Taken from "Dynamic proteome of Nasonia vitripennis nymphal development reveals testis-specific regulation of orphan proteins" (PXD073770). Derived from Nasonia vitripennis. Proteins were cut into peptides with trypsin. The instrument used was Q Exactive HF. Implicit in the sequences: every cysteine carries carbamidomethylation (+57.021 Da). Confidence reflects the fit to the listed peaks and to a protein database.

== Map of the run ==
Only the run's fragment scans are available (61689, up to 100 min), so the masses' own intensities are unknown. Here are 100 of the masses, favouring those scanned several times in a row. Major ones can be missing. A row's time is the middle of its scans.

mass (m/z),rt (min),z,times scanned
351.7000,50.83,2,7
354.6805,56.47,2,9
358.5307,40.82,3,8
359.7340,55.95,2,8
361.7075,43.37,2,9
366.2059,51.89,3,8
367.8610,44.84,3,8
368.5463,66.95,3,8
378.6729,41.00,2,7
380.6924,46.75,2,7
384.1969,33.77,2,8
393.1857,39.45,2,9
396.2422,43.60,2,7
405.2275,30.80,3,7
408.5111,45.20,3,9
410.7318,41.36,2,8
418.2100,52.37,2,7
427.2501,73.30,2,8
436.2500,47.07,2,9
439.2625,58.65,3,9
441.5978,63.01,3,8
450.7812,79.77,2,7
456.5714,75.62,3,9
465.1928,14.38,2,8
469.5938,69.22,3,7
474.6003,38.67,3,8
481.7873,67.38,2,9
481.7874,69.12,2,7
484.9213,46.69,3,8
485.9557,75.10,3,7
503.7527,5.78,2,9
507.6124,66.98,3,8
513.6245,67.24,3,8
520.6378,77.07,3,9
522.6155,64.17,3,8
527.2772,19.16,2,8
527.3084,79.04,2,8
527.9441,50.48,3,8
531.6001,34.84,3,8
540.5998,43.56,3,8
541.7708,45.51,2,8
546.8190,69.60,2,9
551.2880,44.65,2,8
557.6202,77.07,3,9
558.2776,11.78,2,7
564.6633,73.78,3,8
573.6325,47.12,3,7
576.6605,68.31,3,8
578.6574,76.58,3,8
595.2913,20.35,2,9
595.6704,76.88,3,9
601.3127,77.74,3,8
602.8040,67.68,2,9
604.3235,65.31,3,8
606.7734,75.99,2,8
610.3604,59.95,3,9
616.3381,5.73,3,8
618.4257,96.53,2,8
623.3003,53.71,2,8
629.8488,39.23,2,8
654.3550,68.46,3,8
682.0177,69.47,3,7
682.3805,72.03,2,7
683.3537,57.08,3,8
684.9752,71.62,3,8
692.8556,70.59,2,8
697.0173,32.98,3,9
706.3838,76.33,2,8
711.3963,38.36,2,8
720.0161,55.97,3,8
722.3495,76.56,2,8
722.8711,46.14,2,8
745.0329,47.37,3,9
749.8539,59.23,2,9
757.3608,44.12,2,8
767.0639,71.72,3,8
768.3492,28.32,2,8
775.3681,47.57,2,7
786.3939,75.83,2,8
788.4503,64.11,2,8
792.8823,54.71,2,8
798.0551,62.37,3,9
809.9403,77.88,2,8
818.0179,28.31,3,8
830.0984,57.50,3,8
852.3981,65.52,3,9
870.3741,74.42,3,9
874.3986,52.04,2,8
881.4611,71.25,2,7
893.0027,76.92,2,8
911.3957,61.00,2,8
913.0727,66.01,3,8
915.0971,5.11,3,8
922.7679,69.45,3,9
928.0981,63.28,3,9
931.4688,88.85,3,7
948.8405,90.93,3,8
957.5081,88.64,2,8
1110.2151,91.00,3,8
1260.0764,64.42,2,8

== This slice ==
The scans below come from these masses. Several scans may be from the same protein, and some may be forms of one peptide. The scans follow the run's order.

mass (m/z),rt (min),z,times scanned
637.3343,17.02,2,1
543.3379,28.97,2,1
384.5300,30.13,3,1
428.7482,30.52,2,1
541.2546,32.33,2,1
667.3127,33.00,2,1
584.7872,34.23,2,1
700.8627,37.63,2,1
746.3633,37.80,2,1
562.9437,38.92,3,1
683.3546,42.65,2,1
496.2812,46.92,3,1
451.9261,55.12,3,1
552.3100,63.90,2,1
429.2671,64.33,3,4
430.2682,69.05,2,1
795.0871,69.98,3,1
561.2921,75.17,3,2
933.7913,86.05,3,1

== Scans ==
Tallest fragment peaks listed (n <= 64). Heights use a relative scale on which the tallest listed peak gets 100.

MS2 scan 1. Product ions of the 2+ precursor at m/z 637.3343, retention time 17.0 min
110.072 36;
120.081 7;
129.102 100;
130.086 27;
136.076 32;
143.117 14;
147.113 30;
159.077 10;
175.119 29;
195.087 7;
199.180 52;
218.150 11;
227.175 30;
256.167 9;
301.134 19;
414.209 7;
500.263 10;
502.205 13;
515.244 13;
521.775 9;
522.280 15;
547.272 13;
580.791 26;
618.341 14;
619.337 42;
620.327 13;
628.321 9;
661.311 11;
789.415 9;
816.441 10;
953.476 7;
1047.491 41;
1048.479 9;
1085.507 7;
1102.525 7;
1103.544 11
Call: LLEEKNPESSK, 99%
Peak labels:
110.072 36 <?>;
120.081 7 <?>;
129.102 100 <y1-H2O+>;
130.086 27 <y1-NH3+>;
136.076 32 <?>;
143.117 14 <?>;
147.113 30 <y1+>;
159.077 10 <?>;
175.119 29 <?>;
195.087 7 <?>;
199.180 52 <a2+>;
218.150 11 <?>;
227.175 30 <b2+>;
256.167 9 <?>;
301.134 19 <?>;
414.209 7 <?>;
500.263 10 <?>;
502.205 13 <?>;
515.244 13 <y9-H2O++>;
521.775 9 <?>;
522.280 15 <?>;
547.272 13 <y5+>;
580.791 26 <y10++>;
618.341 14 <?>;
619.337 42 <?>;
620.327 13 <?>;
628.321 9 <p-H2O++>;
661.311 11 <y6+>;
789.415 9 <y7+>;
816.441 10 <?>;
953.476 7 <?>;
1047.491 41 <y9+>;
1048.479 9 <?>;
1085.507 7 <?>;
1102.525 7 <?>;
1103.544 11 <?>

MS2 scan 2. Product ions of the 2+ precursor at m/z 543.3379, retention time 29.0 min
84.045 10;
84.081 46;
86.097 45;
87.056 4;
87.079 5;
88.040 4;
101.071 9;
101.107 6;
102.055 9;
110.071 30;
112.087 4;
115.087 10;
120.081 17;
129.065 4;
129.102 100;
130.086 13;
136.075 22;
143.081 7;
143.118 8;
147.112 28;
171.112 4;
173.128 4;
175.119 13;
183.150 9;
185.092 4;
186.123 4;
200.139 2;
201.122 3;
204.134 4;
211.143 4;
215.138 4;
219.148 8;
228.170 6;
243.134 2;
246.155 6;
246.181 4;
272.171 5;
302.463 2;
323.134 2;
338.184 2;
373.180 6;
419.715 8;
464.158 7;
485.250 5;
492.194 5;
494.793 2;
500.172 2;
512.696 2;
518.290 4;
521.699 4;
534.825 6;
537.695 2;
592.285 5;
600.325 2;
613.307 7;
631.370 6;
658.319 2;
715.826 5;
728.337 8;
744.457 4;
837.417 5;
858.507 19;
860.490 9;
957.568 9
Call: KVNLLANSVK, 99%
Peak labels:
84.045 10 <?>;
84.081 46 <imm(K-NH3)>;
86.097 45 <imm(L/I)>;
87.056 4 <imm(N)>;
87.079 5 <?>;
88.040 4 <?>;
101.071 9 <?>;
101.107 6 <a1+>;
102.055 9 <?>;
110.071 30 <?>;
112.087 4 <?>;
115.087 10 <?>;
120.081 17 <?>;
129.065 4 <?>;
129.102 100 <y1-H2O+>;
130.086 13 <y1-NH3+>;
136.075 22 <?>;
143.081 7 <?>;
143.118 8 <?>;
147.112 28 <y1+>;
171.112 4 <?>;
173.128 4 <?>;
175.119 13 <?>;
183.150 9 <?>;
185.092 4 <?>;
186.123 4 <?>;
200.139 2 <?>;
201.122 3 <?>;
204.134 4 <?>;
211.143 4 <b2-NH3+>;
215.138 4 <?>;
219.148 8 <?>;
228.170 6 <b2+>;
243.134 2 <?>;
246.155 6 <?>;
246.181 4 <y2+>;
272.171 5 <?>;
302.463 2 <?>;
323.134 2 <?>;
338.184 2 <?>;
373.180 6 <?>;
419.715 8 <?>;
464.158 7 <?>;
485.250 5 <?>;
492.194 5 <?>;
494.793 2 <?>;
500.172 2 <?>;
512.696 2 <?>;
518.290 4 <y5+>;
521.699 4 <?>;
534.825 6 <p-NH3++>;
537.695 2 <?>;
592.285 5 <?>;
600.325 2 <?>;
613.307 7 <?>;
631.370 6 <y6+>;
658.319 2 <?>;
715.826 5 <?>;
728.337 8 <?>;
744.457 4 <y7+>;
837.417 5 <?>;
858.507 19 <y8+>;
860.490 9 <?>;
957.568 9 <y9+>

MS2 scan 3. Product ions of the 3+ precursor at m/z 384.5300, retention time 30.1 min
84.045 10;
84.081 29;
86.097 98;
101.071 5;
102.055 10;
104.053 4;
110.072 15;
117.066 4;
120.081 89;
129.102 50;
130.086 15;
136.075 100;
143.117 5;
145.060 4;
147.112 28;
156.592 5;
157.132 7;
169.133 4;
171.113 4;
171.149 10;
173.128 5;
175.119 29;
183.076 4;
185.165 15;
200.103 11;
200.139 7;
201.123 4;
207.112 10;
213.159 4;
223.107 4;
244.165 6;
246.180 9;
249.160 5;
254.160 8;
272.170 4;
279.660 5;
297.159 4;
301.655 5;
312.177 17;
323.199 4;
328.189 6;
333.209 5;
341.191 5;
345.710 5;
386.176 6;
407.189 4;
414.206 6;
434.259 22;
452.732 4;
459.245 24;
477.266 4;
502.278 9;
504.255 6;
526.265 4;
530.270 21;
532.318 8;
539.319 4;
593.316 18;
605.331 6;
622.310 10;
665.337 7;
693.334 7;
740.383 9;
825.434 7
Call: RPEFYFHR, 99%
Peak labels:
84.045 10 <imm(E-H2O)>;
84.081 29 <?>;
86.097 98 <?>;
101.071 5 <?>;
102.055 10 <imm(E)>;
104.053 4 <?>;
110.072 15 <imm(H)>;
117.066 4 <?>;
120.081 89 <imm(F)>;
129.102 50 <?>;
130.086 15 <?>;
136.075 100 <imm(Y)>;
143.117 5 <?>;
145.060 4 <?>;
147.112 28 <?>;
156.592 5 <y2++>;
157.132 7 <?>;
169.133 4 <?>;
171.113 4 <?>;
171.149 10 <?>;
173.128 5 <?>;
175.119 29 <y1+>;
183.076 4 <?>;
185.165 15 <?>;
200.103 11 <?>;
200.139 7 <?>;
201.123 4 <?>;
207.112 10 <?>;
213.159 4 <?>;
223.107 4 <?>;
244.165 6 <?>;
246.180 9 <?>;
249.160 5 <?>;
254.160 8 <b2+>;
272.170 4 <?>;
279.660 5 <?>;
297.159 4 <?>;
301.655 5 <?>;
312.177 17 <y2+>;
323.199 4 <?>;
328.189 6 <?>;
333.209 5 <?>;
341.191 5 <?>;
345.710 5 <?>;
386.176 6 <?>;
407.189 4 <?>;
414.206 6 <?>;
434.259 22 <?>;
452.732 4 <?>;
459.245 24 <y3+>;
477.266 4 <?>;
502.278 9 <a4+>;
504.255 6 <?>;
526.265 4 <?>;
530.270 21 <b4+>;
532.318 8 <?>;
539.319 4 <?>;
593.316 18 <?>;
605.331 6 <?>;
622.310 10 <y4+>;
665.337 7 <a5+>;
693.334 7 <b5+>;
740.383 9 <?>;
825.434 7 <?>

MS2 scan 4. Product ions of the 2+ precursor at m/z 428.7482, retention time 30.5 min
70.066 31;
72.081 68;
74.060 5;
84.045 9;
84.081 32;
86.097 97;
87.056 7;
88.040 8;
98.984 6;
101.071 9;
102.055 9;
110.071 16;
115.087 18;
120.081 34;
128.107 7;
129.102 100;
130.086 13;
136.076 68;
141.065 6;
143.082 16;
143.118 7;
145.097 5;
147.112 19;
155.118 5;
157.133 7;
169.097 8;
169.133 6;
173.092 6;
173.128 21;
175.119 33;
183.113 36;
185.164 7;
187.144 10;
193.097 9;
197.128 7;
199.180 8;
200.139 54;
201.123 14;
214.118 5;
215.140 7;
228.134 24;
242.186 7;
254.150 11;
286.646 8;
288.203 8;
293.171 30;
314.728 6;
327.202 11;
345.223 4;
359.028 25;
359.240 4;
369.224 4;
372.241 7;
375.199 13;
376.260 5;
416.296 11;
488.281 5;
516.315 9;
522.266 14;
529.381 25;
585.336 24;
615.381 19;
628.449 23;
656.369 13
Call: VTAPELAR, 99%
Peak labels:
70.066 31 <imm(P)>;
72.081 68 <imm(V)>;
74.060 5 <imm(T)>;
84.045 9 <imm(E-H2O)>;
84.081 32 <?>;
86.097 97 <imm(L/I)>;
87.056 7 <?>;
88.040 8 <?>;
98.984 6 <?>;
101.071 9 <?>;
102.055 9 <imm(E)>;
110.071 16 <?>;
115.087 18 <?>;
120.081 34 <?>;
128.107 7 <?>;
129.102 100 <?>;
130.086 13 <?>;
136.076 68 <?>;
141.065 6 <?>;
143.082 16 <?>;
143.118 7 <?>;
145.097 5 <?>;
147.112 19 <?>;
155.118 5 <?>;
157.133 7 <?>;
169.097 8 <?>;
169.133 6 <?>;
173.092 6 <?>;
173.128 21 <a2+>;
175.119 33 <y1+>;
183.113 36 <b2-H2O+>;
185.164 7 <?>;
187.144 10 <?>;
193.097 9 <?>;
197.128 7 <?>;
199.180 8 <?>;
200.139 54 <?>;
201.123 14 <b2+>;
214.118 5 <?>;
215.140 7 <?>;
228.134 24 <?>;
242.186 7 <?>;
254.150 11 <b3-H2O+>;
286.646 8 <?>;
288.203 8 <?>;
293.171 30 <y5++>;
314.728 6 <?>;
327.202 11 <?>;
345.223 4 <?>;
359.028 25 <?>;
359.240 4 <y3+>;
369.224 4 <?>;
372.241 7 <?>;
375.199 13 <?>;
376.260 5 <?>;
416.296 11 <?>;
488.281 5 <y4+>;
516.315 9 <?>;
522.266 14 <?>;
529.381 25 <?>;
585.336 24 <y5+>;
615.381 19 <?>;
628.449 23 <?>;
656.369 13 <y6+>

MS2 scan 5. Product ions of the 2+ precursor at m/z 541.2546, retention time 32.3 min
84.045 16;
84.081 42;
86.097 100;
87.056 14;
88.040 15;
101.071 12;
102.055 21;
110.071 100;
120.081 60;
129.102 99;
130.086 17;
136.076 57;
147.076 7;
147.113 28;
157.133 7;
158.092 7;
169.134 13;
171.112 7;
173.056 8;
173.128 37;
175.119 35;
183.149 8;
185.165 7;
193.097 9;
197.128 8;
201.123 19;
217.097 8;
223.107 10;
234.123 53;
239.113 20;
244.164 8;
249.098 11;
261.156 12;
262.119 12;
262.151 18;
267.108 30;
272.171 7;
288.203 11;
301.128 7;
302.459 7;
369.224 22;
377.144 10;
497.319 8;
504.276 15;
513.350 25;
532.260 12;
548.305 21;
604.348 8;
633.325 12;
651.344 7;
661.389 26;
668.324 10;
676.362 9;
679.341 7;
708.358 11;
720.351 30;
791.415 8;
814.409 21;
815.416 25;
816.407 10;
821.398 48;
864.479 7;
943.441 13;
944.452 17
Call: HEYFLESR as its M+1 isotope, 90%
Peak labels:
84.045 16 <imm(E-H2O)>;
84.081 42 <?>;
86.097 100 <imm(L/I)>;
87.056 14 <?>;
88.040 15 <?>;
101.071 12 <?>;
102.055 21 <imm(E)>;
110.071 100 <imm(H)>;
120.081 60 <imm(F)>;
129.102 99 <?>;
130.086 17 <?>;
136.076 57 <imm(Y)>;
147.076 7 <?>;
147.113 28 <?>;
157.133 7 <?>;
158.092 7 <y1-NH3+>;
169.134 13 <?>;
171.112 7 <?>;
173.056 8 <?>;
173.128 37 <?>;
175.119 35 <y1+>;
183.149 8 <?>;
185.165 7 <?>;
193.097 9 <?>;
197.128 8 <?>;
201.123 19 <?>;
217.097 8 <?>;
223.107 10 <?>;
234.123 53 <?>;
239.113 20 <a2+>;
244.164 8 <?>;
249.098 11 <b2-H2O+>;
261.156 12 <?>;
262.119 12 <?>;
262.151 18 <y2+>;
267.108 30 <b2+>;
272.171 7 <?>;
288.203 11 <?>;
301.128 7 <?>;
302.459 7 <?>;
369.224 22 <?>;
377.144 10 <?>;
497.319 8 <?>;
504.276 15 <y4+>;
513.350 25 <?>;
532.260 12 <?>;
548.305 21 <?>;
604.348 8 <?>;
633.325 12 <y5-H2O+>;
651.344 7 <y5+>;
661.389 26 <?>;
668.324 10 <?>;
676.362 9 <?>;
679.341 7 <?>;
708.358 11 <?>;
720.351 30 <?>;
791.415 8 <?>;
814.409 21 <y6+>;
815.416 25 <y6+ M+1>;
816.407 10 <?>;
821.398 48 <?>;
864.479 7 <?>;
943.441 13 <y7+>;
944.452 17 <y7+ M+1>

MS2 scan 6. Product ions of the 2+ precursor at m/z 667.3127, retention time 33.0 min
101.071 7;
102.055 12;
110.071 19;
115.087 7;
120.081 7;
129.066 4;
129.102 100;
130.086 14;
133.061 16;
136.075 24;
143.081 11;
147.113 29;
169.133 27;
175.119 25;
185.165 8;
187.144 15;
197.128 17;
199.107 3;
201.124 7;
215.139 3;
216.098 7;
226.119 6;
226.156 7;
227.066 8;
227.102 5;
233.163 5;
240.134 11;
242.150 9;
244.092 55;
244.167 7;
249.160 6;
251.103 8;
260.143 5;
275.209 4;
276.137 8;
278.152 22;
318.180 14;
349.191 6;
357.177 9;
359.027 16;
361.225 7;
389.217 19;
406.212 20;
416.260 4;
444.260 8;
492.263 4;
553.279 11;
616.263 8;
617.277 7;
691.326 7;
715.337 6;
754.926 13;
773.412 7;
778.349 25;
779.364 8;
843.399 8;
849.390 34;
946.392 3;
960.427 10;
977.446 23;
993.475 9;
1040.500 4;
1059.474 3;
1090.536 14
Call: DQLQASCDLQR, 99%
Peak labels:
101.071 7 <imm(Q)>;
102.055 12 <?>;
110.071 19 <?>;
115.087 7 <?>;
120.081 7 <?>;
129.066 4 <?>;
129.102 100 <?>;
130.086 14 <?>;
133.061 16 <?>;
136.075 24 <?>;
143.081 11 <?>;
147.113 29 <?>;
169.133 27 <?>;
175.119 25 <y1+>;
185.165 8 <?>;
187.144 15 <?>;
197.128 17 <?>;
199.107 3 <?>;
201.124 7 <?>;
215.139 3 <?>;
216.098 7 <a2+>;
226.119 6 <?>;
226.156 7 <?>;
227.066 8 <b2-NH3+>;
227.102 5 <?>;
233.163 5 <?>;
240.134 11 <?>;
242.150 9 <?>;
244.092 55 <b2+>;
244.167 7 <?>;
249.160 6 <?>;
251.103 8 <?>;
260.143 5 <?>;
275.209 4 <?>;
276.137 8 <?>;
278.152 22 <?>;
318.180 14 <?>;
349.191 6 <?>;
357.177 9 <b3+>;
359.027 16 <?>;
361.225 7 <?>;
389.217 19 <?>;
406.212 20 <?>;
416.260 4 <y3+>;
444.260 8 <?>;
492.263 4 <?>;
553.279 11 <?>;
616.263 8 <?>;
617.277 7 <?>;
691.326 7 <y5+>;
715.337 6 <?>;
754.926 13 <?>;
773.412 7 <?>;
778.349 25 <y6+>;
779.364 8 <?>;
843.399 8 <?>;
849.390 34 <y7+>;
946.392 3 <?>;
960.427 10 <y8-NH3+>;
977.446 23 <y8+>;
993.475 9 <?>;
1040.500 4 <?>;
1059.474 3 <?>;
1090.536 14 <y9+>

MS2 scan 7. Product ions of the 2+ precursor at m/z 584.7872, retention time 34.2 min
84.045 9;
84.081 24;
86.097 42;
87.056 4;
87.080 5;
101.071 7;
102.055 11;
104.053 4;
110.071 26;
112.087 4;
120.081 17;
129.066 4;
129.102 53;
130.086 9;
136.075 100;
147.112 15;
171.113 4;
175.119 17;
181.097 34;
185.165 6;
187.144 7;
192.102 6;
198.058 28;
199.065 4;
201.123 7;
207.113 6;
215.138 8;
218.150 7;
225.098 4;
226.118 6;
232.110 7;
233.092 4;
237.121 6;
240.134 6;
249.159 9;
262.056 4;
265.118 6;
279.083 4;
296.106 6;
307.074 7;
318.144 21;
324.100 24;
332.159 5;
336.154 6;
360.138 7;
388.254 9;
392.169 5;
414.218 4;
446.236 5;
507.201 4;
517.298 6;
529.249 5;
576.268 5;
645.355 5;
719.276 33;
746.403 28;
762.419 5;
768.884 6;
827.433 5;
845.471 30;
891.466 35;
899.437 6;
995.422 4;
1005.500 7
Call: YCVTQEGLAK, 99%
Peak labels:
84.045 9 <imm(E-H2O)>;
84.081 24 <imm(K-NH3)>;
86.097 42 <imm(L/I)>;
87.056 4 <?>;
87.080 5 <?>;
101.071 7 <imm(Q)>;
102.055 11 <imm(E)>;
104.053 4 <?>;
110.071 26 <?>;
112.087 4 <?>;
120.081 17 <?>;
129.066 4 <?>;
129.102 53 <y1-H2O+>;
130.086 9 <y1-NH3+>;
136.075 100 <imm(Y)>;
147.112 15 <y1+>;
171.113 4 <?>;
175.119 17 <?>;
181.097 34 <?>;
185.165 6 <?>;
187.144 7 <?>;
192.102 6 <?>;
198.058 28 <?>;
199.065 4 <?>;
201.123 7 <y2-NH3+>;
207.113 6 <?>;
215.138 8 <?>;
218.150 7 <y2+>;
225.098 4 <?>;
226.118 6 <?>;
232.110 7 <?>;
233.092 4 <?>;
237.121 6 <?>;
240.134 6 <?>;
249.159 9 <?>;
262.056 4 <?>;
265.118 6 <?>;
279.083 4 <?>;
296.106 6 <a2+>;
307.074 7 <?>;
318.144 21 <?>;
324.100 24 <b2+>;
332.159 5 <?>;
336.154 6 <?>;
360.138 7 <?>;
388.254 9 <y4+>;
392.169 5 <?>;
414.218 4 <?>;
446.236 5 <?>;
507.201 4 <?>;
517.298 6 <y5+>;
529.249 5 <?>;
576.268 5 <p-NH3++>;
645.355 5 <y6+>;
719.276 33 <?>;
746.403 28 <y7+>;
762.419 5 <?>;
768.884 6 <?>;
827.433 5 <?>;
845.471 30 <y8+>;
891.466 35 <?>;
899.437 6 <?>;
995.422 4 <?>;
1005.500 7 <y9+>
Probable co-eluting peptide: ATYLPDDCGR, charge 2, m/z 584.26; its peaks: y1+ 175.119, b3+ 336.154, y3+ 392.169, y4+ 507.201, y6+ 719.276, y8+ 995.422

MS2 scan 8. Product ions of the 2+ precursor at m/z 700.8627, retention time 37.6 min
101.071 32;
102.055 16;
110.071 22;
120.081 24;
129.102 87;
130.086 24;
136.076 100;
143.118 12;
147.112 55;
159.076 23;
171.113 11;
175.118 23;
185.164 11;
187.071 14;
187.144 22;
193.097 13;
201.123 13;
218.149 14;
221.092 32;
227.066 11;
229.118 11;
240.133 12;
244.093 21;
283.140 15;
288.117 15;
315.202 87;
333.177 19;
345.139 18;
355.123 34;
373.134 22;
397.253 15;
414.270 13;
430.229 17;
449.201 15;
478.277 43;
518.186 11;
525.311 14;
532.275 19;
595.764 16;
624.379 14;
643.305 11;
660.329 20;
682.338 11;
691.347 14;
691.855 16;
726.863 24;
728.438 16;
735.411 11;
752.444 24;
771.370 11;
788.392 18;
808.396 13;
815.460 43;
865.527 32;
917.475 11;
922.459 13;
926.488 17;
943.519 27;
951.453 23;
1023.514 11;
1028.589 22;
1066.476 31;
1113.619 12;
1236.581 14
Call: EDQYLQVQHLK, 99%
Peak labels:
101.071 32 <imm(Q)>;
102.055 16 <a1+>;
110.071 22 <imm(H)>;
120.081 24 <?>;
129.102 87 <y1-H2O+>;
130.086 24 <y1-NH3+>;
136.076 100 <imm(Y)>;
143.118 12 <?>;
147.112 55 <y1+>;
159.076 23 <?>;
171.113 11 <?>;
175.118 23 <?>;
185.164 11 <?>;
187.071 14 <?>;
187.144 22 <?>;
193.097 13 <?>;
201.123 13 <?>;
218.149 14 <?>;
221.092 32 <?>;
227.066 11 <b2-H2O+>;
229.118 11 <?>;
240.133 12 <?>;
244.093 21 <?>;
283.140 15 <?>;
288.117 15 <?>;
315.202 87 <?>;
333.177 19 <?>;
345.139 18 <a3+>;
355.123 34 <b3-H2O+>;
373.134 22 <b3+>;
397.253 15 <y3+>;
414.270 13 <?>;
430.229 17 <?>;
449.201 15 <?>;
478.277 43 <int VQHL>;
518.186 11 <b4-H2O+>;
525.311 14 <y4+>;
532.275 19 <?>;
595.764 16 <?>;
624.379 14 <y5+>;
643.305 11 <?>;
660.329 20 <?>;
682.338 11 <?>;
691.347 14 <?>;
691.855 16 <p-H2O++>;
726.863 24 <?>;
728.438 16 <?>;
735.411 11 <y6-NH3+>;
752.444 24 <y6+>;
771.370 11 <?>;
788.392 18 <?>;
808.396 13 <?>;
815.460 43 <?>;
865.527 32 <y7+>;
917.475 11 <?>;
922.459 13 <?>;
926.488 17 <?>;
943.519 27 <?>;
951.453 23 <?>;
1023.514 11 <?>;
1028.589 22 <y8+>;
1066.476 31 <?>;
1113.619 12 <?>;
1236.581 14 <b10-H2O+>
Probable co-eluting peptide: TGEGLQSSVQVPAK, charge 2, m/z 700.87; its peaks: b2+ 159.076, y2+ 218.149, b3+ 288.117, y3+ 315.202, y4+ 414.270, y8+ 815.460, y9+ 943.519, y11+ 1113.619

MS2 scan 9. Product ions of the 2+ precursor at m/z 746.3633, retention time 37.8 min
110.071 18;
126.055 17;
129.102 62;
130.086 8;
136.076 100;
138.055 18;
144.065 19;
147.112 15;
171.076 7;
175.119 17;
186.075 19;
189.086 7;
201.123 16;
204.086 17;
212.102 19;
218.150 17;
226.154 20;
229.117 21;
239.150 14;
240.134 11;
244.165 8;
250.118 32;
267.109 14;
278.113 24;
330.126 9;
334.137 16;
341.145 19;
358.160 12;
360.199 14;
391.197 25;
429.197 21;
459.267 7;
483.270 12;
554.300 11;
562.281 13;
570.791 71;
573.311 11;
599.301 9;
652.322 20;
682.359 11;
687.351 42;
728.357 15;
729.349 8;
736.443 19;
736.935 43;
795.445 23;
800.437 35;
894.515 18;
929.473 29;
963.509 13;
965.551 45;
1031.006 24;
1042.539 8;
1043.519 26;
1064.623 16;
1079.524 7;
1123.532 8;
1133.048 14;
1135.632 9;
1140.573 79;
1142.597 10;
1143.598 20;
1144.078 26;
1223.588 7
Call: STYPNELNNVNAR, 99%
Peak labels:
110.071 18 <?>;
126.055 17 <?>;
129.102 62 <?>;
130.086 8 <?>;
136.076 100 <imm(Y)>;
138.055 18 <?>;
144.065 19 <?>;
147.112 15 <?>;
171.076 7 <b2-H2O+>;
175.119 17 <y1+>;
186.075 19 <?>;
189.086 7 <b2+>;
201.123 16 <?>;
204.086 17 <?>;
212.102 19 <?>;
218.150 17 <?>;
226.154 20 <?>;
229.117 21 <?>;
239.150 14 <?>;
240.134 11 <?>;
244.165 8 <?>;
250.118 32 <?>;
267.109 14 <?>;
278.113 24 <?>;
330.126 9 <?>;
334.137 16 <b3-H2O+>;
341.145 19 <int PNE>;
358.160 12 <?>;
360.199 14 <y3+>;
391.197 25 <?>;
429.197 21 <?>;
459.267 7 <y4+>;
483.270 12 <?>;
554.300 11 <?>;
562.281 13 <y10-NH3++>;
570.791 71 <y10++>;
573.311 11 <y5+>;
599.301 9 <?>;
652.322 20 <y11++>;
682.359 11 <?>;
687.351 42 <y6+>;
728.357 15 <?>;
729.349 8 <?>;
736.443 19 <?>;
736.935 43 <?>;
795.445 23 <?>;
800.437 35 <y7+>;
894.515 18 <?>;
929.473 29 <y8+>;
963.509 13 <?>;
965.551 45 <?>;
1031.006 24 <?>;
1042.539 8 <?>;
1043.519 26 <y9+>;
1064.623 16 <?>;
1079.524 7 <?>;
1123.532 8 <?>;
1133.048 14 <?>;
1135.632 9 <?>;
1140.573 79 <y10+>;
1142.597 10 <?>;
1143.598 20 <?>;
1144.078 26 <?>;
1223.588 7 <?>
Probable co-eluting peptide: VEEAVAVLQAHQAK, charge 2, m/z 746.91; its peaks: y1+ 147.112, y2+ 218.150, b2+ 229.117, b3+ 358.160, b4+ 429.197, y4+ 483.270, y5+ 554.300, b6+ 599.301, y6+ 682.359, y7+ 795.445, y8+ 894.515, y9+ 965.551, y10+ 1064.623

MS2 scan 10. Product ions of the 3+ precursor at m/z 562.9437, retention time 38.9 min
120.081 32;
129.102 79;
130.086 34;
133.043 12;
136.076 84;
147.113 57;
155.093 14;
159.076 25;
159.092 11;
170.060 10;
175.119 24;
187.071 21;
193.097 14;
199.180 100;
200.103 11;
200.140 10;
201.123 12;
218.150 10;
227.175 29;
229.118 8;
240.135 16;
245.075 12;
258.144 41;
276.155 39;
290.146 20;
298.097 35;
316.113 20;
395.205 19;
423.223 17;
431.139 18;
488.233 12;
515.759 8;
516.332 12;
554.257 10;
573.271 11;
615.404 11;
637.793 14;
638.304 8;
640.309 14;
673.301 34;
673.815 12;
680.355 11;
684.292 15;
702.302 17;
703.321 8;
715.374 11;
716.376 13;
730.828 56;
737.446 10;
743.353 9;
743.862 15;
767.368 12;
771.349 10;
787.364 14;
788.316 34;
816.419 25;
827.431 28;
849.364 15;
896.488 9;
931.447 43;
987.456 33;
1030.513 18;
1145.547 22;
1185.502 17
Call: LLDAEDVDTARPDEK, 99%
Peak labels:
120.081 32 <?>;
129.102 79 <y1-H2O+>;
130.086 34 <y1-NH3+>;
133.043 12 <?>;
136.076 84 <?>;
147.113 57 <y1+>;
155.093 14 <?>;
159.076 25 <?>;
159.092 11 <?>;
170.060 10 <?>;
175.119 24 <?>;
187.071 21 <?>;
193.097 14 <?>;
199.180 100 <a2+>;
200.103 11 <?>;
200.140 10 <?>;
201.123 12 <?>;
218.150 10 <?>;
227.175 29 <b2+>;
229.118 8 <?>;
240.135 16 <?>;
245.075 12 <?>;
258.144 41 <y2-H2O+>;
276.155 39 <y2+>;
290.146 20 <?>;
298.097 35 <?>;
316.113 20 <int DAE>;
395.205 19 <?>;
423.223 17 <?>;
431.139 18 <int DAED>;
488.233 12 <y4+>;
515.759 8 <y9++>;
516.332 12 <?>;
554.257 10 <?>;
573.271 11 <y10++>;
615.404 11 <?>;
637.793 14 <y11++>;
638.304 8 <?>;
640.309 14 <b12-NH3++>;
673.301 34 <?>;
673.815 12 <?>;
680.355 11 <?>;
684.292 15 <?>;
702.302 17 <?>;
703.321 8 <?>;
715.374 11 <y6+>;
716.376 13 <?>;
730.828 56 <y13++>;
737.446 10 <?>;
743.353 9 <?>;
743.862 15 <?>;
767.368 12 <?>;
771.349 10 <?>;
787.364 14 <y14++>;
788.316 34 <?>;
816.419 25 <y7+>;
827.431 28 <?>;
849.364 15 <?>;
896.488 9 <?>;
931.447 43 <y8+>;
987.456 33 <?>;
1030.513 18 <y9+>;
1145.547 22 <y10+>;
1185.502 17 <?>

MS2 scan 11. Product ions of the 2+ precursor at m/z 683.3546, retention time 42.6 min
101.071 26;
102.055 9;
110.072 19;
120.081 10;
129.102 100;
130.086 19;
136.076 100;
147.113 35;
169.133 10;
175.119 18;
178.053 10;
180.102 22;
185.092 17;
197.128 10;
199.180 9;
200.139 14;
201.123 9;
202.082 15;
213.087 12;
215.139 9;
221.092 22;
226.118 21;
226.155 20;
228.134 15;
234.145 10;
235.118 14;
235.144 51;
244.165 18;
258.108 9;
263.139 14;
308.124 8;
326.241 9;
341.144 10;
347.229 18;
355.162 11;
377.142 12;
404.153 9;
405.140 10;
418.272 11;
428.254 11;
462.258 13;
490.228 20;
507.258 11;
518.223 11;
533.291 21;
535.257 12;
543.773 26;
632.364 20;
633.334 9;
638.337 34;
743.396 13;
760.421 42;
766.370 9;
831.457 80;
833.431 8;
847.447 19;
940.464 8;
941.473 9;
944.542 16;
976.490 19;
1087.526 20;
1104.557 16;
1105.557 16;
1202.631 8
Call: YGSNLAQVDATVK, 99%
Peak labels:
101.071 26 <imm(Q)>;
102.055 9 <?>;
110.072 19 <?>;
120.081 10 <?>;
129.102 100 <y1-H2O+>;
130.086 19 <y1-NH3+>;
136.076 100 <imm(Y)>;
147.113 35 <y1+>;
169.133 10 <?>;
175.119 18 <?>;
178.053 10 <?>;
180.102 22 <?>;
185.092 17 <?>;
197.128 10 <?>;
199.180 9 <?>;
200.139 14 <?>;
201.123 9 <?>;
202.082 15 <?>;
213.087 12 <?>;
215.139 9 <?>;
221.092 22 <b2+>;
226.118 21 <?>;
226.155 20 <?>;
228.134 15 <?>;
234.145 10 <?>;
235.118 14 <?>;
235.144 51 <?>;
244.165 18 <?>;
258.108 9 <?>;
263.139 14 <?>;
308.124 8 <b3+>;
326.241 9 <?>;
341.144 10 <?>;
347.229 18 <y3+>;
355.162 11 <?>;
377.142 12 <?>;
404.153 9 <b4-H2O+>;
405.140 10 <b4-NH3+>;
418.272 11 <?>;
428.254 11 <?>;
462.258 13 <?>;
490.228 20 <?>;
507.258 11 <a5+>;
518.223 11 <b5-NH3+>;
533.291 21 <y5+>;
535.257 12 <b5+>;
543.773 26 <?>;
632.364 20 <y6+>;
633.334 9 <?>;
638.337 34 <?>;
743.396 13 <y7-NH3+>;
760.421 42 <y7+>;
766.370 9 <?>;
831.457 80 <y8+>;
833.431 8 <?>;
847.447 19 <?>;
940.464 8 <?>;
941.473 9 <?>;
944.542 16 <y9+>;
976.490 19 <?>;
1087.526 20 <?>;
1104.557 16 <?>;
1105.557 16 <?>;
1202.631 8 <y12+>

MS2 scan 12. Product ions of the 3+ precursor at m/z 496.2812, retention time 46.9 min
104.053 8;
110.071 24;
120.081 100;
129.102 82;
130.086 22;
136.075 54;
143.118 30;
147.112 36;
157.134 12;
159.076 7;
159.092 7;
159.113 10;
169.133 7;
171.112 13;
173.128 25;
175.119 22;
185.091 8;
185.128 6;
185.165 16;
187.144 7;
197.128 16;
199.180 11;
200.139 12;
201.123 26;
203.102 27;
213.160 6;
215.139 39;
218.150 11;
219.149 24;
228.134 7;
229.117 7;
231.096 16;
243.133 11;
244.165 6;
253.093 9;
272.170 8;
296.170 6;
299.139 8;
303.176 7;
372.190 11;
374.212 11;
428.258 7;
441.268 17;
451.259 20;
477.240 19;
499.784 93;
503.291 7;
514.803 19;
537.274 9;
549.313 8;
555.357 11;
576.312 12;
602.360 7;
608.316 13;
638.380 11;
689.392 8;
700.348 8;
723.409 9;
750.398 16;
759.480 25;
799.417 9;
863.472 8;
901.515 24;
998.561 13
Call: ELFVPPTRVETAK, 99%
Peak labels:
104.053 8 <?>;
110.071 24 <?>;
120.081 100 <imm(F)>;
129.102 82 <y1-H2O+>;
130.086 22 <y1-NH3+>;
136.075 54 <?>;
143.118 30 <?>;
147.112 36 <y1+>;
157.134 12 <?>;
159.076 7 <?>;
159.092 7 <?>;
159.113 10 <?>;
169.133 7 <?>;
171.112 13 <?>;
173.128 25 <?>;
175.119 22 <?>;
185.091 8 <?>;
185.128 6 <?>;
185.165 16 <?>;
187.144 7 <?>;
197.128 16 <?>;
199.180 11 <?>;
200.139 12 <y2-H2O+>;
201.123 26 <y2-NH3+>;
203.102 27 <?>;
213.160 6 <?>;
215.139 39 <a2+>;
218.150 11 <y2+>;
219.149 24 <?>;
228.134 7 <?>;
229.117 7 <?>;
231.096 16 <?>;
243.133 11 <b2+>;
244.165 6 <?>;
253.093 9 <?>;
272.170 8 <?>;
296.170 6 <?>;
299.139 8 <?>;
303.176 7 <?>;
372.190 11 <b3-H2O+>;
374.212 11 <?>;
428.258 7 <?>;
441.268 17 <?>;
451.259 20 <y8++>;
477.240 19 <?>;
499.784 93 <y9++>;
503.291 7 <?>;
514.803 19 <?>;
537.274 9 <?>;
549.313 8 <y10++>;
555.357 11 <?>;
576.312 12 <b10-NH3++>;
602.360 7 <?>;
608.316 13 <?>;
638.380 11 <?>;
689.392 8 <?>;
700.348 8 <?>;
723.409 9 <?>;
750.398 16 <?>;
759.480 25 <?>;
799.417 9 <?>;
863.472 8 <?>;
901.515 24 <y8+>;
998.561 13 <y9+>
Probable co-eluting peptide: KDVDEIVLVGGSTR, charge 3, m/z 496.61; its peaks: y1+ 175.119, y5+ 477.240, y7+ 689.392, b6+ 700.348, b7+ 799.417

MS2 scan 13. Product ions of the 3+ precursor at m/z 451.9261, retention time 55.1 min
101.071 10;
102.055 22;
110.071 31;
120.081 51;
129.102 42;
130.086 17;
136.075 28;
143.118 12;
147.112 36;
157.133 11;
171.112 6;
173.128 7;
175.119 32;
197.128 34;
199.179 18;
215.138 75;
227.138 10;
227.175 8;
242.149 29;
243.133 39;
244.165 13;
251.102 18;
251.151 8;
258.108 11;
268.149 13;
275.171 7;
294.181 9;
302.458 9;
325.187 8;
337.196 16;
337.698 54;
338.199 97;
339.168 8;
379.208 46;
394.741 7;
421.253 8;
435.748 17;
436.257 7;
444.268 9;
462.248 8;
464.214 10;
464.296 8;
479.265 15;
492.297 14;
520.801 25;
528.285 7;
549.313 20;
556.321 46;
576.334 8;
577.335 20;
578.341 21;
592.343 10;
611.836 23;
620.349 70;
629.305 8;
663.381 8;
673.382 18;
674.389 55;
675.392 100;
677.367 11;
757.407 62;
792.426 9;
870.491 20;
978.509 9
Call: LEAGLLHAQFVR, 99%
Peak labels:
101.071 10 <imm(Q)>;
102.055 22 <imm(E)>;
110.071 31 <imm(H)>;
120.081 51 <imm(F)>;
129.102 42 <?>;
130.086 17 <?>;
136.075 28 <?>;
143.118 12 <?>;
147.112 36 <?>;
157.133 11 <?>;
171.112 6 <?>;
173.128 7 <?>;
175.119 32 <y1+>;
197.128 34 <?>;
199.179 18 <?>;
215.138 75 <a2+>;
227.138 10 <?>;
227.175 8 <?>;
242.149 29 <int AGL>;
243.133 39 <b2+>;
244.165 13 <?>;
251.102 18 <?>;
251.151 8 <?>;
258.108 11 <int EAG>;
268.149 13 <?>;
275.171 7 <?>;
294.181 9 <?>;
302.458 9 <?>;
325.187 8 <?>;
337.196 16 <?>;
337.698 54 <?>;
338.199 97 <?>;
339.168 8 <?>;
379.208 46 <y6++>;
394.741 7 <?>;
421.253 8 <y3+>;
435.748 17 <y7++>;
436.257 7 <?>;
444.268 9 <?>;
462.248 8 <?>;
464.214 10 <?>;
464.296 8 <?>;
479.265 15 <?>;
492.297 14 <y8++>;
520.801 25 <y9++>;
528.285 7 <?>;
549.313 20 <y4+>;
556.321 46 <y10++>;
576.334 8 <?>;
577.335 20 <?>;
578.341 21 <?>;
592.343 10 <?>;
611.836 23 <y11-H2O++>;
620.349 70 <y5+>;
629.305 8 <?>;
663.381 8 <?>;
673.382 18 <?>;
674.389 55 <?>;
675.392 100 <?>;
677.367 11 <?>;
757.407 62 <y6+>;
792.426 9 <?>;
870.491 20 <y7+>;
978.509 9 <?>

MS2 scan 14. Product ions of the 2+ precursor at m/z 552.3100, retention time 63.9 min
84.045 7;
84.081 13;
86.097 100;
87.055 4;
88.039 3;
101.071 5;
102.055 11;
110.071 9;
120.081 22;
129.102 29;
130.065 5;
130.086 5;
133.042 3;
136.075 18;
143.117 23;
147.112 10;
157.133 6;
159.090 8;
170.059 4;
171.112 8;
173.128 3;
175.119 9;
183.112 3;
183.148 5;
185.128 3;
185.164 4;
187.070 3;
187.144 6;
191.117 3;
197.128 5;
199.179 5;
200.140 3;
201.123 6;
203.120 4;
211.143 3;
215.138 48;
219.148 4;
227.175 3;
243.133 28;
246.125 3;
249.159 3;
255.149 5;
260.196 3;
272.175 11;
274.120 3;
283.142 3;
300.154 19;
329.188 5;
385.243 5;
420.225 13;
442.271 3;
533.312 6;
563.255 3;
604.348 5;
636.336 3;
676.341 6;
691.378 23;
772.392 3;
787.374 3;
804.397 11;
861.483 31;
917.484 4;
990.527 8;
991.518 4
Call: LEGLSAICLK, 99%
Peak labels:
84.045 7 <imm(E-H2O)>;
84.081 13 <imm(K-NH3)>;
86.097 100 <imm(L/I)>;
87.055 4 <?>;
88.039 3 <?>;
101.071 5 <?>;
102.055 11 <imm(E)>;
110.071 9 <?>;
120.081 22 <?>;
129.102 29 <y1-H2O+>;
130.065 5 <?>;
130.086 5 <y1-NH3+>;
133.042 3 <imm(C(cam))>;
136.075 18 <?>;
143.117 23 <int GL-CO>;
147.112 10 <y1+>;
157.133 6 <int AI-CO>;
159.090 8 <?>;
170.059 4 <?>;
171.112 8 <int GL>;
173.128 3 <int LS-CO>;
175.119 9 <?>;
183.112 3 <int LS-H2O>;
183.148 5 <?>;
185.128 3 <int AI>;
185.164 4 <?>;
187.070 3 <int EG>;
187.144 6 <?>;
191.117 3 <?>;
197.128 5 <?>;
199.179 5 <?>;
200.140 3 <?>;
201.123 6 <int LS>;
203.120 4 <?>;
211.143 3 <?>;
215.138 48 <a2+>;
219.148 4 <?>;
227.175 3 <?>;
243.133 28 <b2+>;
246.125 3 <int IC-CO>;
249.159 3 <?>;
255.149 5 <?>;
260.196 3 <y2+>;
272.175 11 <?>;
274.120 3 <int IC>;
283.142 3 <?>;
300.154 19 <b3+>;
329.188 5 <?>;
385.243 5 <int LSAI>;
420.225 13 <y3+>;
442.271 3 <?>;
533.312 6 <y4+>;
563.255 3 <?>;
604.348 5 <y5+>;
636.336 3 <?>;
676.341 6 <?>;
691.378 23 <y6+>;
772.392 3 <?>;
787.374 3 <?>;
804.397 11 <?>;
861.483 31 <y8+>;
917.484 4 <?>;
990.527 8 <y9+>;
991.518 4 <?>

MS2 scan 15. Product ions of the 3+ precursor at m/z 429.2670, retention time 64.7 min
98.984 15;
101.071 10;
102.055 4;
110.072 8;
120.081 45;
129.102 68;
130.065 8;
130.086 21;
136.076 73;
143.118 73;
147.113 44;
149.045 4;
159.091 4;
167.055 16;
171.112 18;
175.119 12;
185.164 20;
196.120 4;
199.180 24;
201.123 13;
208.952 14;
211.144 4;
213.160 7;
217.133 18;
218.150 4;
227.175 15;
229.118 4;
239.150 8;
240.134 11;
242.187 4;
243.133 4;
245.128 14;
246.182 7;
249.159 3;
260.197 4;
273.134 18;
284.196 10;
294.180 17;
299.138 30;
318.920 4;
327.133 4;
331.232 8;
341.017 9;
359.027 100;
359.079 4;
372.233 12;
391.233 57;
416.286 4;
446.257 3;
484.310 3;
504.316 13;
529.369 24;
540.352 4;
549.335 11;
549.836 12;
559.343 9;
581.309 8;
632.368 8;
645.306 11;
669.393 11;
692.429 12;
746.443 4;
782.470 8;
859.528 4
Call: GLQKLEIIPFK, 99%
Peak labels:
98.984 15 <?>;
101.071 10 <imm(Q)>;
102.055 4 <imm(E)>;
110.072 8 <?>;
120.081 45 <imm(F)>;
129.102 68 <y1-H2O+>;
130.065 8 <?>;
130.086 21 <y1-NH3+>;
136.076 73 <?>;
143.118 73 <a2+>;
147.113 44 <y1+>;
149.045 4 <?>;
159.091 4 <?>;
167.055 16 <?>;
171.112 18 <b2+>;
175.119 12 <?>;
185.164 20 <?>;
196.120 4 <y3++>;
199.180 24 <?>;
201.123 13 <?>;
208.952 14 <?>;
211.144 4 <?>;
213.160 7 <?>;
217.133 18 <?>;
218.150 4 <?>;
227.175 15 <?>;
229.118 4 <?>;
239.150 8 <?>;
240.134 11 <?>;
242.187 4 <?>;
243.133 4 <?>;
245.128 14 <?>;
246.182 7 <?>;
249.159 3 <?>;
260.197 4 <?>;
273.134 18 <?>;
284.196 10 <?>;
294.180 17 <y2+>;
299.138 30 <?>;
318.920 4 <?>;
327.133 4 <?>;
331.232 8 <?>;
341.017 9 <?>;
359.027 100 <?>;
359.079 4 <?>;
372.233 12 <?>;
391.233 57 <y3+>;
416.286 4 <?>;
446.257 3 <?>;
484.310 3 <int KLEI>;
504.316 13 <y4+>;
529.369 24 <?>;
540.352 4 <b5+>;
549.335 11 <y9-H2O++>;
549.836 12 <y9-NH3++>;
559.343 9 <?>;
581.309 8 <?>;
632.368 8 <?>;
645.306 11 <?>;
669.393 11 <b6+>;
692.429 12 <?>;
746.443 4 <y6+>;
782.470 8 <b7+>;
859.528 4 <y7+>

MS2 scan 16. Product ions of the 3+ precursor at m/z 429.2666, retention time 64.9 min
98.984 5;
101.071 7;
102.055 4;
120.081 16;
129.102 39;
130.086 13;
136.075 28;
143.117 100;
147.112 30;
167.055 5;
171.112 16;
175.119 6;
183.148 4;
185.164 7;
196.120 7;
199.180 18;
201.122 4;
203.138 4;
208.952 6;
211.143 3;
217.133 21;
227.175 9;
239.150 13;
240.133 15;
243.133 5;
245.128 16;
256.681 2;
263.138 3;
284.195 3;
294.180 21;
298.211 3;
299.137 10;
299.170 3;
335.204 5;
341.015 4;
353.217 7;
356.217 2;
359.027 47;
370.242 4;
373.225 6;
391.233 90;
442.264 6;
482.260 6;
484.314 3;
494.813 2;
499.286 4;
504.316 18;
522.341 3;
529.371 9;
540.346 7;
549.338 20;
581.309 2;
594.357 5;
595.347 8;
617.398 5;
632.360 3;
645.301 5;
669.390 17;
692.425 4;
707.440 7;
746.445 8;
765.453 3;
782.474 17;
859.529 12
Same precursor as scan 15 and at about the same time. The peaks in common include scan 15's b7+, y1+, y2+, y3+, y3++, y4+, y6+ and y7+.
Call: GLQKLEIIPFK, 99%
Peak labels:
98.984 5 <?>;
101.071 7 <imm(Q)>;
102.055 4 <imm(E)>;
120.081 16 <imm(F)>;
129.102 39 <y1-H2O+>;
130.086 13 <y1-NH3+>;
136.075 28 <?>;
143.117 100 <a2+>;
147.112 30 <y1+>;
167.055 5 <?>;
171.112 16 <b2+>;
175.119 6 <?>;
183.148 4 <int IP-CO>;
185.164 7 <?>;
196.120 7 <y3++>;
199.180 18 <int II-CO>;
201.122 4 <?>;
203.138 4 <?>;
208.952 6 <?>;
211.143 3 <int IP>;
217.133 21 <int PF-CO>;
227.175 9 <int II>;
239.150 13 <?>;
240.133 15 <?>;
243.133 5 <int LE>;
245.128 16 <int PF>;
256.681 2 <?>;
263.138 3 <?>;
284.195 3 <?>;
294.180 21 <y2+>;
298.211 3 <?>;
299.137 10 <?>;
299.170 3 <b3+>;
335.204 5 <?>;
341.015 4 <?>;
353.217 7 <?>;
356.217 2 <int LEI>;
359.027 47 <?>;
370.242 4 <int LQK>;
373.225 6 <y3-H2O+>;
391.233 90 <y3+>;
442.264 6 <?>;
482.260 6 <?>;
484.314 3 <int KLEI>;
494.813 2 <?>;
499.286 4 <int QKLE>;
504.316 18 <y4+>;
522.341 3 <b5-H2O+>;
529.371 9 <?>;
540.346 7 <b5+>;
549.338 20 <y9-H2O++>;
581.309 2 <?>;
594.357 5 <?>;
595.347 8 <?>;
617.398 5 <y5+>;
632.360 3 <?>;
645.301 5 <?>;
669.390 17 <b6+>;
692.425 4 <?>;
707.440 7 <?>;
746.445 8 <y6+>;
765.453 3 <b7-NH3+>;
782.474 17 <b7+>;
859.529 12 <y7+>

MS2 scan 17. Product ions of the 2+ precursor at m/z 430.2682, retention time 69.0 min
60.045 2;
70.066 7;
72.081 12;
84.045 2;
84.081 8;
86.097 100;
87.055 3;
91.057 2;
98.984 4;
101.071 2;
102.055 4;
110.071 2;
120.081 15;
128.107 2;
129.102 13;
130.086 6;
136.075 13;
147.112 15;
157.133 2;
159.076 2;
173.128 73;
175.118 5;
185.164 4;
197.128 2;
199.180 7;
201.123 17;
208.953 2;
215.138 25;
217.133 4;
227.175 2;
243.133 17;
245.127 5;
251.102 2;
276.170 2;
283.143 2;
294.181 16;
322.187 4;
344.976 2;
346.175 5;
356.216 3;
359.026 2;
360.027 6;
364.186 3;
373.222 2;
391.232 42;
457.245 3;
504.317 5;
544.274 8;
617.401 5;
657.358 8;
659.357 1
Relative to scan 16, this peptide measures about 426.26 Da lighter. Recurring here: scan 16's y1+, y2+, y3+, y4+ and y5+. Shifted by that mass: scan 16's b6+ to 243.133 (b2+ here), b7+ to 356.216 (b3+ here).
Call: LEIIPFK, 99%
Peak labels:
60.045 2 <?>;
70.066 7 <imm(P)>;
72.081 12 <?>;
84.045 2 <imm(E-H2O)>;
84.081 8 <imm(K-NH3)>;
86.097 100 <imm(L/I)>;
87.055 3 <?>;
91.057 2 <?>;
98.984 4 <?>;
101.071 2 <?>;
102.055 4 <imm(E)>;
110.071 2 <?>;
120.081 15 <imm(F)>;
128.107 2 <?>;
129.102 13 <y1-H2O+>;
130.086 6 <y1-NH3+>;
136.075 13 <?>;
147.112 15 <y1+>;
157.133 2 <?>;
159.076 2 <?>;
173.128 73 <?>;
175.118 5 <?>;
185.164 4 <?>;
197.128 2 <?>;
199.180 7 <int II-CO>;
201.123 17 <?>;
208.953 2 <?>;
215.138 25 <a2+>;
217.133 4 <int PF-CO>;
227.175 2 <int II>;
243.133 17 <b2+>;
245.127 5 <int PF>;
251.102 2 <?>;
276.170 2 <y2-H2O+>;
283.143 2 <?>;
294.181 16 <y2+>;
322.187 4 <?>;
344.976 2 <?>;
346.175 5 <?>;
356.216 3 <b3+>;
359.026 2 <?>;
360.027 6 <?>;
364.186 3 <?>;
373.222 2 <y3-H2O+>;
391.232 42 <y3+>;
457.245 3 <?>;
504.317 5 <y4+>;
544.274 8 <?>;
617.401 5 <y5+>;
657.358 8 <?>;
659.357 1 <?>

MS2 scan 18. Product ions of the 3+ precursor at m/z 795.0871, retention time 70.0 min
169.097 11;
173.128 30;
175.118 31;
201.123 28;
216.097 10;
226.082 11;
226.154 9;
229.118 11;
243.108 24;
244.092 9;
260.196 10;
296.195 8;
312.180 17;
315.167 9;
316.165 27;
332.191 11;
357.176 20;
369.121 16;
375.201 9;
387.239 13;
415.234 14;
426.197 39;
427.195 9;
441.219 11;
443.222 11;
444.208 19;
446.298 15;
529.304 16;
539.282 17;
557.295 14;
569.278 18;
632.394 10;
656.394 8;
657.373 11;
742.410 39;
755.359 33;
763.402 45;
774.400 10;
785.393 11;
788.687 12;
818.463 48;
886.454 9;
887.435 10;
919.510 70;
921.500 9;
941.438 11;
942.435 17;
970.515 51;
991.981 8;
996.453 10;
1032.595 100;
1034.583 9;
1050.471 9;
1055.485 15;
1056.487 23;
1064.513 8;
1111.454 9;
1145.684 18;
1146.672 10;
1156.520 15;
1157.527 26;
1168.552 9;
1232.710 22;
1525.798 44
Call: SLNQPAFVPQEGQLVNDIERK as its M+1 isotope, 80%
Peak labels:
169.097 11 <?>;
173.128 30 <a2+>;
175.118 31 <?>;
201.123 28 <b2+>;
216.097 10 <?>;
226.082 11 <?>;
226.154 9 <?>;
229.118 11 <?>;
243.108 24 <?>;
244.092 9 <?>;
260.196 10 <?>;
296.195 8 <?>;
312.180 17 <?>;
315.167 9 <b3+>;
316.165 27 <int PAF>;
332.191 11 <?>;
357.176 20 <?>;
369.121 16 <?>;
375.201 9 <?>;
387.239 13 <?>;
415.234 14 <y3-NH3+>;
426.197 39 <b4-NH3+>;
427.195 9 <?>;
441.219 11 <?>;
443.222 11 <b4+>;
444.208 19 <?>;
446.298 15 <?>;
529.304 16 <?>;
539.282 17 <?>;
557.295 14 <?>;
569.278 18 <?>;
632.394 10 <?>;
656.394 8 <?>;
657.373 11 <?>;
742.410 39 <?>;
755.359 33 <?>;
763.402 45 <y13++>;
774.400 10 <y6+>;
785.393 11 <?>;
788.687 12 <?>;
818.463 48 <?>;
886.454 9 <y15++>;
887.435 10 <?>;
919.510 70 <?>;
921.500 9 <?>;
941.438 11 <?>;
942.435 17 <?>;
970.515 51 <y17++>;
991.981 8 <?>;
996.453 10 <?>;
1032.595 100 <?>;
1034.583 9 <?>;
1050.471 9 <?>;
1055.485 15 <?>;
1056.487 23 <?>;
1064.513 8 <?>;
1111.454 9 <?>;
1145.684 18 <?>;
1146.672 10 <?>;
1156.520 15 <?>;
1157.527 26 <?>;
1168.552 9 <?>;
1232.710 22 <?>;
1525.798 44 <y13+>

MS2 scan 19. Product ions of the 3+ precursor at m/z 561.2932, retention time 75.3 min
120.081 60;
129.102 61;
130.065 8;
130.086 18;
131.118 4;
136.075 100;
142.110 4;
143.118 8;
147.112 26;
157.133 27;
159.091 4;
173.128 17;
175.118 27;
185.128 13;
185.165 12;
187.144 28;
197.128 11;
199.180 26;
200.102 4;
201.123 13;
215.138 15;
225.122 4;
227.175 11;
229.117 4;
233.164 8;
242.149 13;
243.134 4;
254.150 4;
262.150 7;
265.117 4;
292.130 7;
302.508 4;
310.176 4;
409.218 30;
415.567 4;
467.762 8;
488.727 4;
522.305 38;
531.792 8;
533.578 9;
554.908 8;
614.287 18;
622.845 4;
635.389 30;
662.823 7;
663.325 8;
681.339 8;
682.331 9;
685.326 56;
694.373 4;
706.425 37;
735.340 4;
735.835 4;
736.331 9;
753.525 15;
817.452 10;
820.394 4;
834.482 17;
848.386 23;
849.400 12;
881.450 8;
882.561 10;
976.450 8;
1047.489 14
Call: NRLDDAYQALLFSR, 99%
Peak labels:
120.081 60 <imm(F)>;
129.102 61 <?>;
130.065 8 <?>;
130.086 18 <?>;
131.118 4 <?>;
136.075 100 <imm(Y)>;
142.110 4 <?>;
143.118 8 <?>;
147.112 26 <?>;
157.133 27 <int AL-CO>;
159.091 4 <?>;
173.128 17 <?>;
175.118 27 <y1+>;
185.128 13 <int AL>;
185.165 12 <?>;
187.144 28 <?>;
197.128 11 <?>;
199.180 26 <int LL-CO>;
200.102 4 <int QA>;
201.123 13 <int LD-CO>;
215.138 15 <?>;
225.122 4 <?>;
227.175 11 <int LL>;
229.117 4 <int LD>;
233.164 8 <?>;
242.149 13 <?>;
243.134 4 <?>;
254.150 4 <?>;
262.150 7 <y2+>;
265.117 4 <?>;
292.130 7 <int YQ>;
302.508 4 <?>;
310.176 4 <?>;
409.218 30 <y3+>;
415.567 4 <?>;
467.762 8 <?>;
488.727 4 <b8++>;
522.305 38 <y4+>;
531.792 8 <?>;
533.578 9 <?>;
554.908 8 <?>;
614.287 18 <b5+>;
622.845 4 <?>;
635.389 30 <y5+>;
662.823 7 <?>;
663.325 8 <?>;
681.339 8 <?>;
682.331 9 <?>;
685.326 56 <b6+>;
694.373 4 <?>;
706.425 37 <y6+>;
735.340 4 <?>;
735.835 4 <?>;
736.331 9 <?>;
753.525 15 <?>;
817.452 10 <y7-NH3+>;
820.394 4 <a7+>;
834.482 17 <y7+>;
848.386 23 <b7+>;
849.400 12 <?>;
881.450 8 <?>;
882.561 10 <?>;
976.450 8 <b8+>;
1047.489 14 <b9+>

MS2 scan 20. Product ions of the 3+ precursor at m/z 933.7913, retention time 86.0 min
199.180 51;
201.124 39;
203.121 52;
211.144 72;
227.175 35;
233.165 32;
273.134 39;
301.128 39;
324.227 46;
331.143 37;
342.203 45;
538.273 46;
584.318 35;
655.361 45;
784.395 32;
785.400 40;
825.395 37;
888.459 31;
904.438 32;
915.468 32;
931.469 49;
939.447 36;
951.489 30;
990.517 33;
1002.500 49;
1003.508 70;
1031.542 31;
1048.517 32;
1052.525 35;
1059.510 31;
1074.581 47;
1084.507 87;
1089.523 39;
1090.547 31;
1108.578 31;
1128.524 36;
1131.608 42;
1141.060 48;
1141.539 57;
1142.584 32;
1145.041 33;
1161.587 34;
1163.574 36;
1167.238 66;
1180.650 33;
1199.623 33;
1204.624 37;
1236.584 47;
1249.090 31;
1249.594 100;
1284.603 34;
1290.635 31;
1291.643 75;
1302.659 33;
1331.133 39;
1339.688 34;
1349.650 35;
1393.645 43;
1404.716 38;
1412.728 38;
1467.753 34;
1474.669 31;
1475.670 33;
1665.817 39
Call: LLDAVESQMFYAEAAEAEQWIKEK, 60%
Peak labels:
199.180 51 <a2+>;
201.124 39 <?>;
203.121 52 <?>;
211.144 72 <?>;
227.175 35 <b2+>;
233.165 32 <?>;
273.134 39 <?>;
301.128 39 <?>;
324.227 46 <?>;
331.143 37 <?>;
342.203 45 <b3+>;
538.273 46 <?>;
584.318 35 <?>;
655.361 45 <?>;
784.395 32 <?>;
785.400 40 <?>;
825.395 37 <?>;
888.459 31 <?>;
904.438 32 <?>;
915.468 32 <?>;
931.469 49 <?>;
939.447 36 <?>;
951.489 30 <?>;
990.517 33 <?>;
1002.500 49 <?>;
1003.508 70 <?>;
1031.542 31 <y8+>;
1048.517 32 <?>;
1052.525 35 <?>;
1059.510 31 <?>;
1074.581 47 <?>;
1084.507 87 <?>;
1089.523 39 <?>;
1090.547 31 <?>;
1108.578 31 <?>;
1128.524 36 <?>;
1131.608 42 <?>;
1141.060 48 <?>;
1141.539 57 <?>;
1142.584 32 <y9-H2O+>;
1145.041 33 <?>;
1161.587 34 <?>;
1163.574 36 <?>;
1167.238 66 <?>;
1180.650 33 <?>;
1199.623 33 <?>;
1204.624 37 <?>;
1236.584 47 <?>;
1249.090 31 <?>;
1249.594 100 <?>;
1284.603 34 <?>;
1290.635 31 <?>;
1291.643 75 <?>;
1302.659 33 <y11+>;
1331.133 39 <?>;
1339.688 34 <?>;
1349.650 35 <?>;
1393.645 43 <?>;
1404.716 38 <?>;
1412.728 38 <?>;
1467.753 34 <?>;
1474.669 31 <?>;
1475.670 33 <?>;
1665.817 39 <y14+>

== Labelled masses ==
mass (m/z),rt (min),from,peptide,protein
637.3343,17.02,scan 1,LLEEKNPESSK,Karst (A0A7M7Q6I3)
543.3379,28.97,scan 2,KVNLLANSVK,Karst (A0A7M7Q6I3)
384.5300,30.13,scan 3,RPEFYFHR,Uncharacterized protein (A0A7M7M7Q0)
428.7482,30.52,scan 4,VTAPELAR,Karst (A0A7M7Q6I3)
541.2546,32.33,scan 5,HEYFLESR as its M+1 isotope,Karst (A0A7M7Q6I3)
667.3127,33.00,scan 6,DQLQASCDLQR,Karst (A0A7M7Q6I3)
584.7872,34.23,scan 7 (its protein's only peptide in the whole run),YCVTQEGLAK,folate gamma-glutamyl hydrolase (A0A7M7QVJ1) (rests on one peptide)
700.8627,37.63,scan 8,EDQYLQVQHLK,Uncharacterized protein (A0A7M7M7Q0)
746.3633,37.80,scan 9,STYPNELNNVNAR,Karst (A0A7M7Q6I3)
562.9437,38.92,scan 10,LLDAEDVDTARPDEK,Karst (A0A7M7Q6I3)
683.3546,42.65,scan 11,YGSNLAQVDATVK,Karst (A0A7M7Q6I3)
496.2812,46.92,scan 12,ELFVPPTRVETAK,Uncharacterized protein (A0A7M7M7Q0)
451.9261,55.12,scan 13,LEAGLLHAQFVR,Karst (A0A7M7Q6I3)
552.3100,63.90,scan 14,LEGLSAICLK,Uncharacterized protein (A0A7M7M7Q0)
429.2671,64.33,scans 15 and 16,GLQKLEIIPFK,Uncharacterized protein (A0A7M7M7Q0)
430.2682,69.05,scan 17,LEIIPFK,Uncharacterized protein (A0A7M7M7Q0)
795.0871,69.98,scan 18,SLNQPAFVPQEGQLVNDIERK as its M+1 isotope (uncertain),"Karst (A0A7M7Q6I3), if the peptide is right"
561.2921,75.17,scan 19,NRLDDAYQALLFSR,Karst (A0A7M7Q6I3)
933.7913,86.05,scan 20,LLDAVESQMFYAEAAEAEQWIKEK (uncertain),"Karst (A0A7M7Q6I3), if the peptide is right"

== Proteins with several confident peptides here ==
- Scans 1, 2, 4, 5, 6, 9, 10, 11, 13 and 19: 10 peptides of Karst (A0A7M7Q6I3). These scans cover residues 290-304, 490-502, 1221-1243, 1906-1913, 2127-2137, 2341-2352, 2975-2988, 3365-3375 and 3535-3542 of its 4307 residues. Scans 18 and 20 may belong here too.
- Scans 3, 8, 12, 14, 15, 16 and 17: 6 peptides of Uncharacterized protein (100115439, A0A7M7M7Q0). These scans cover residues 291-303, 339-349, 376-385, 396-403 and 612-622 of its 686 residues.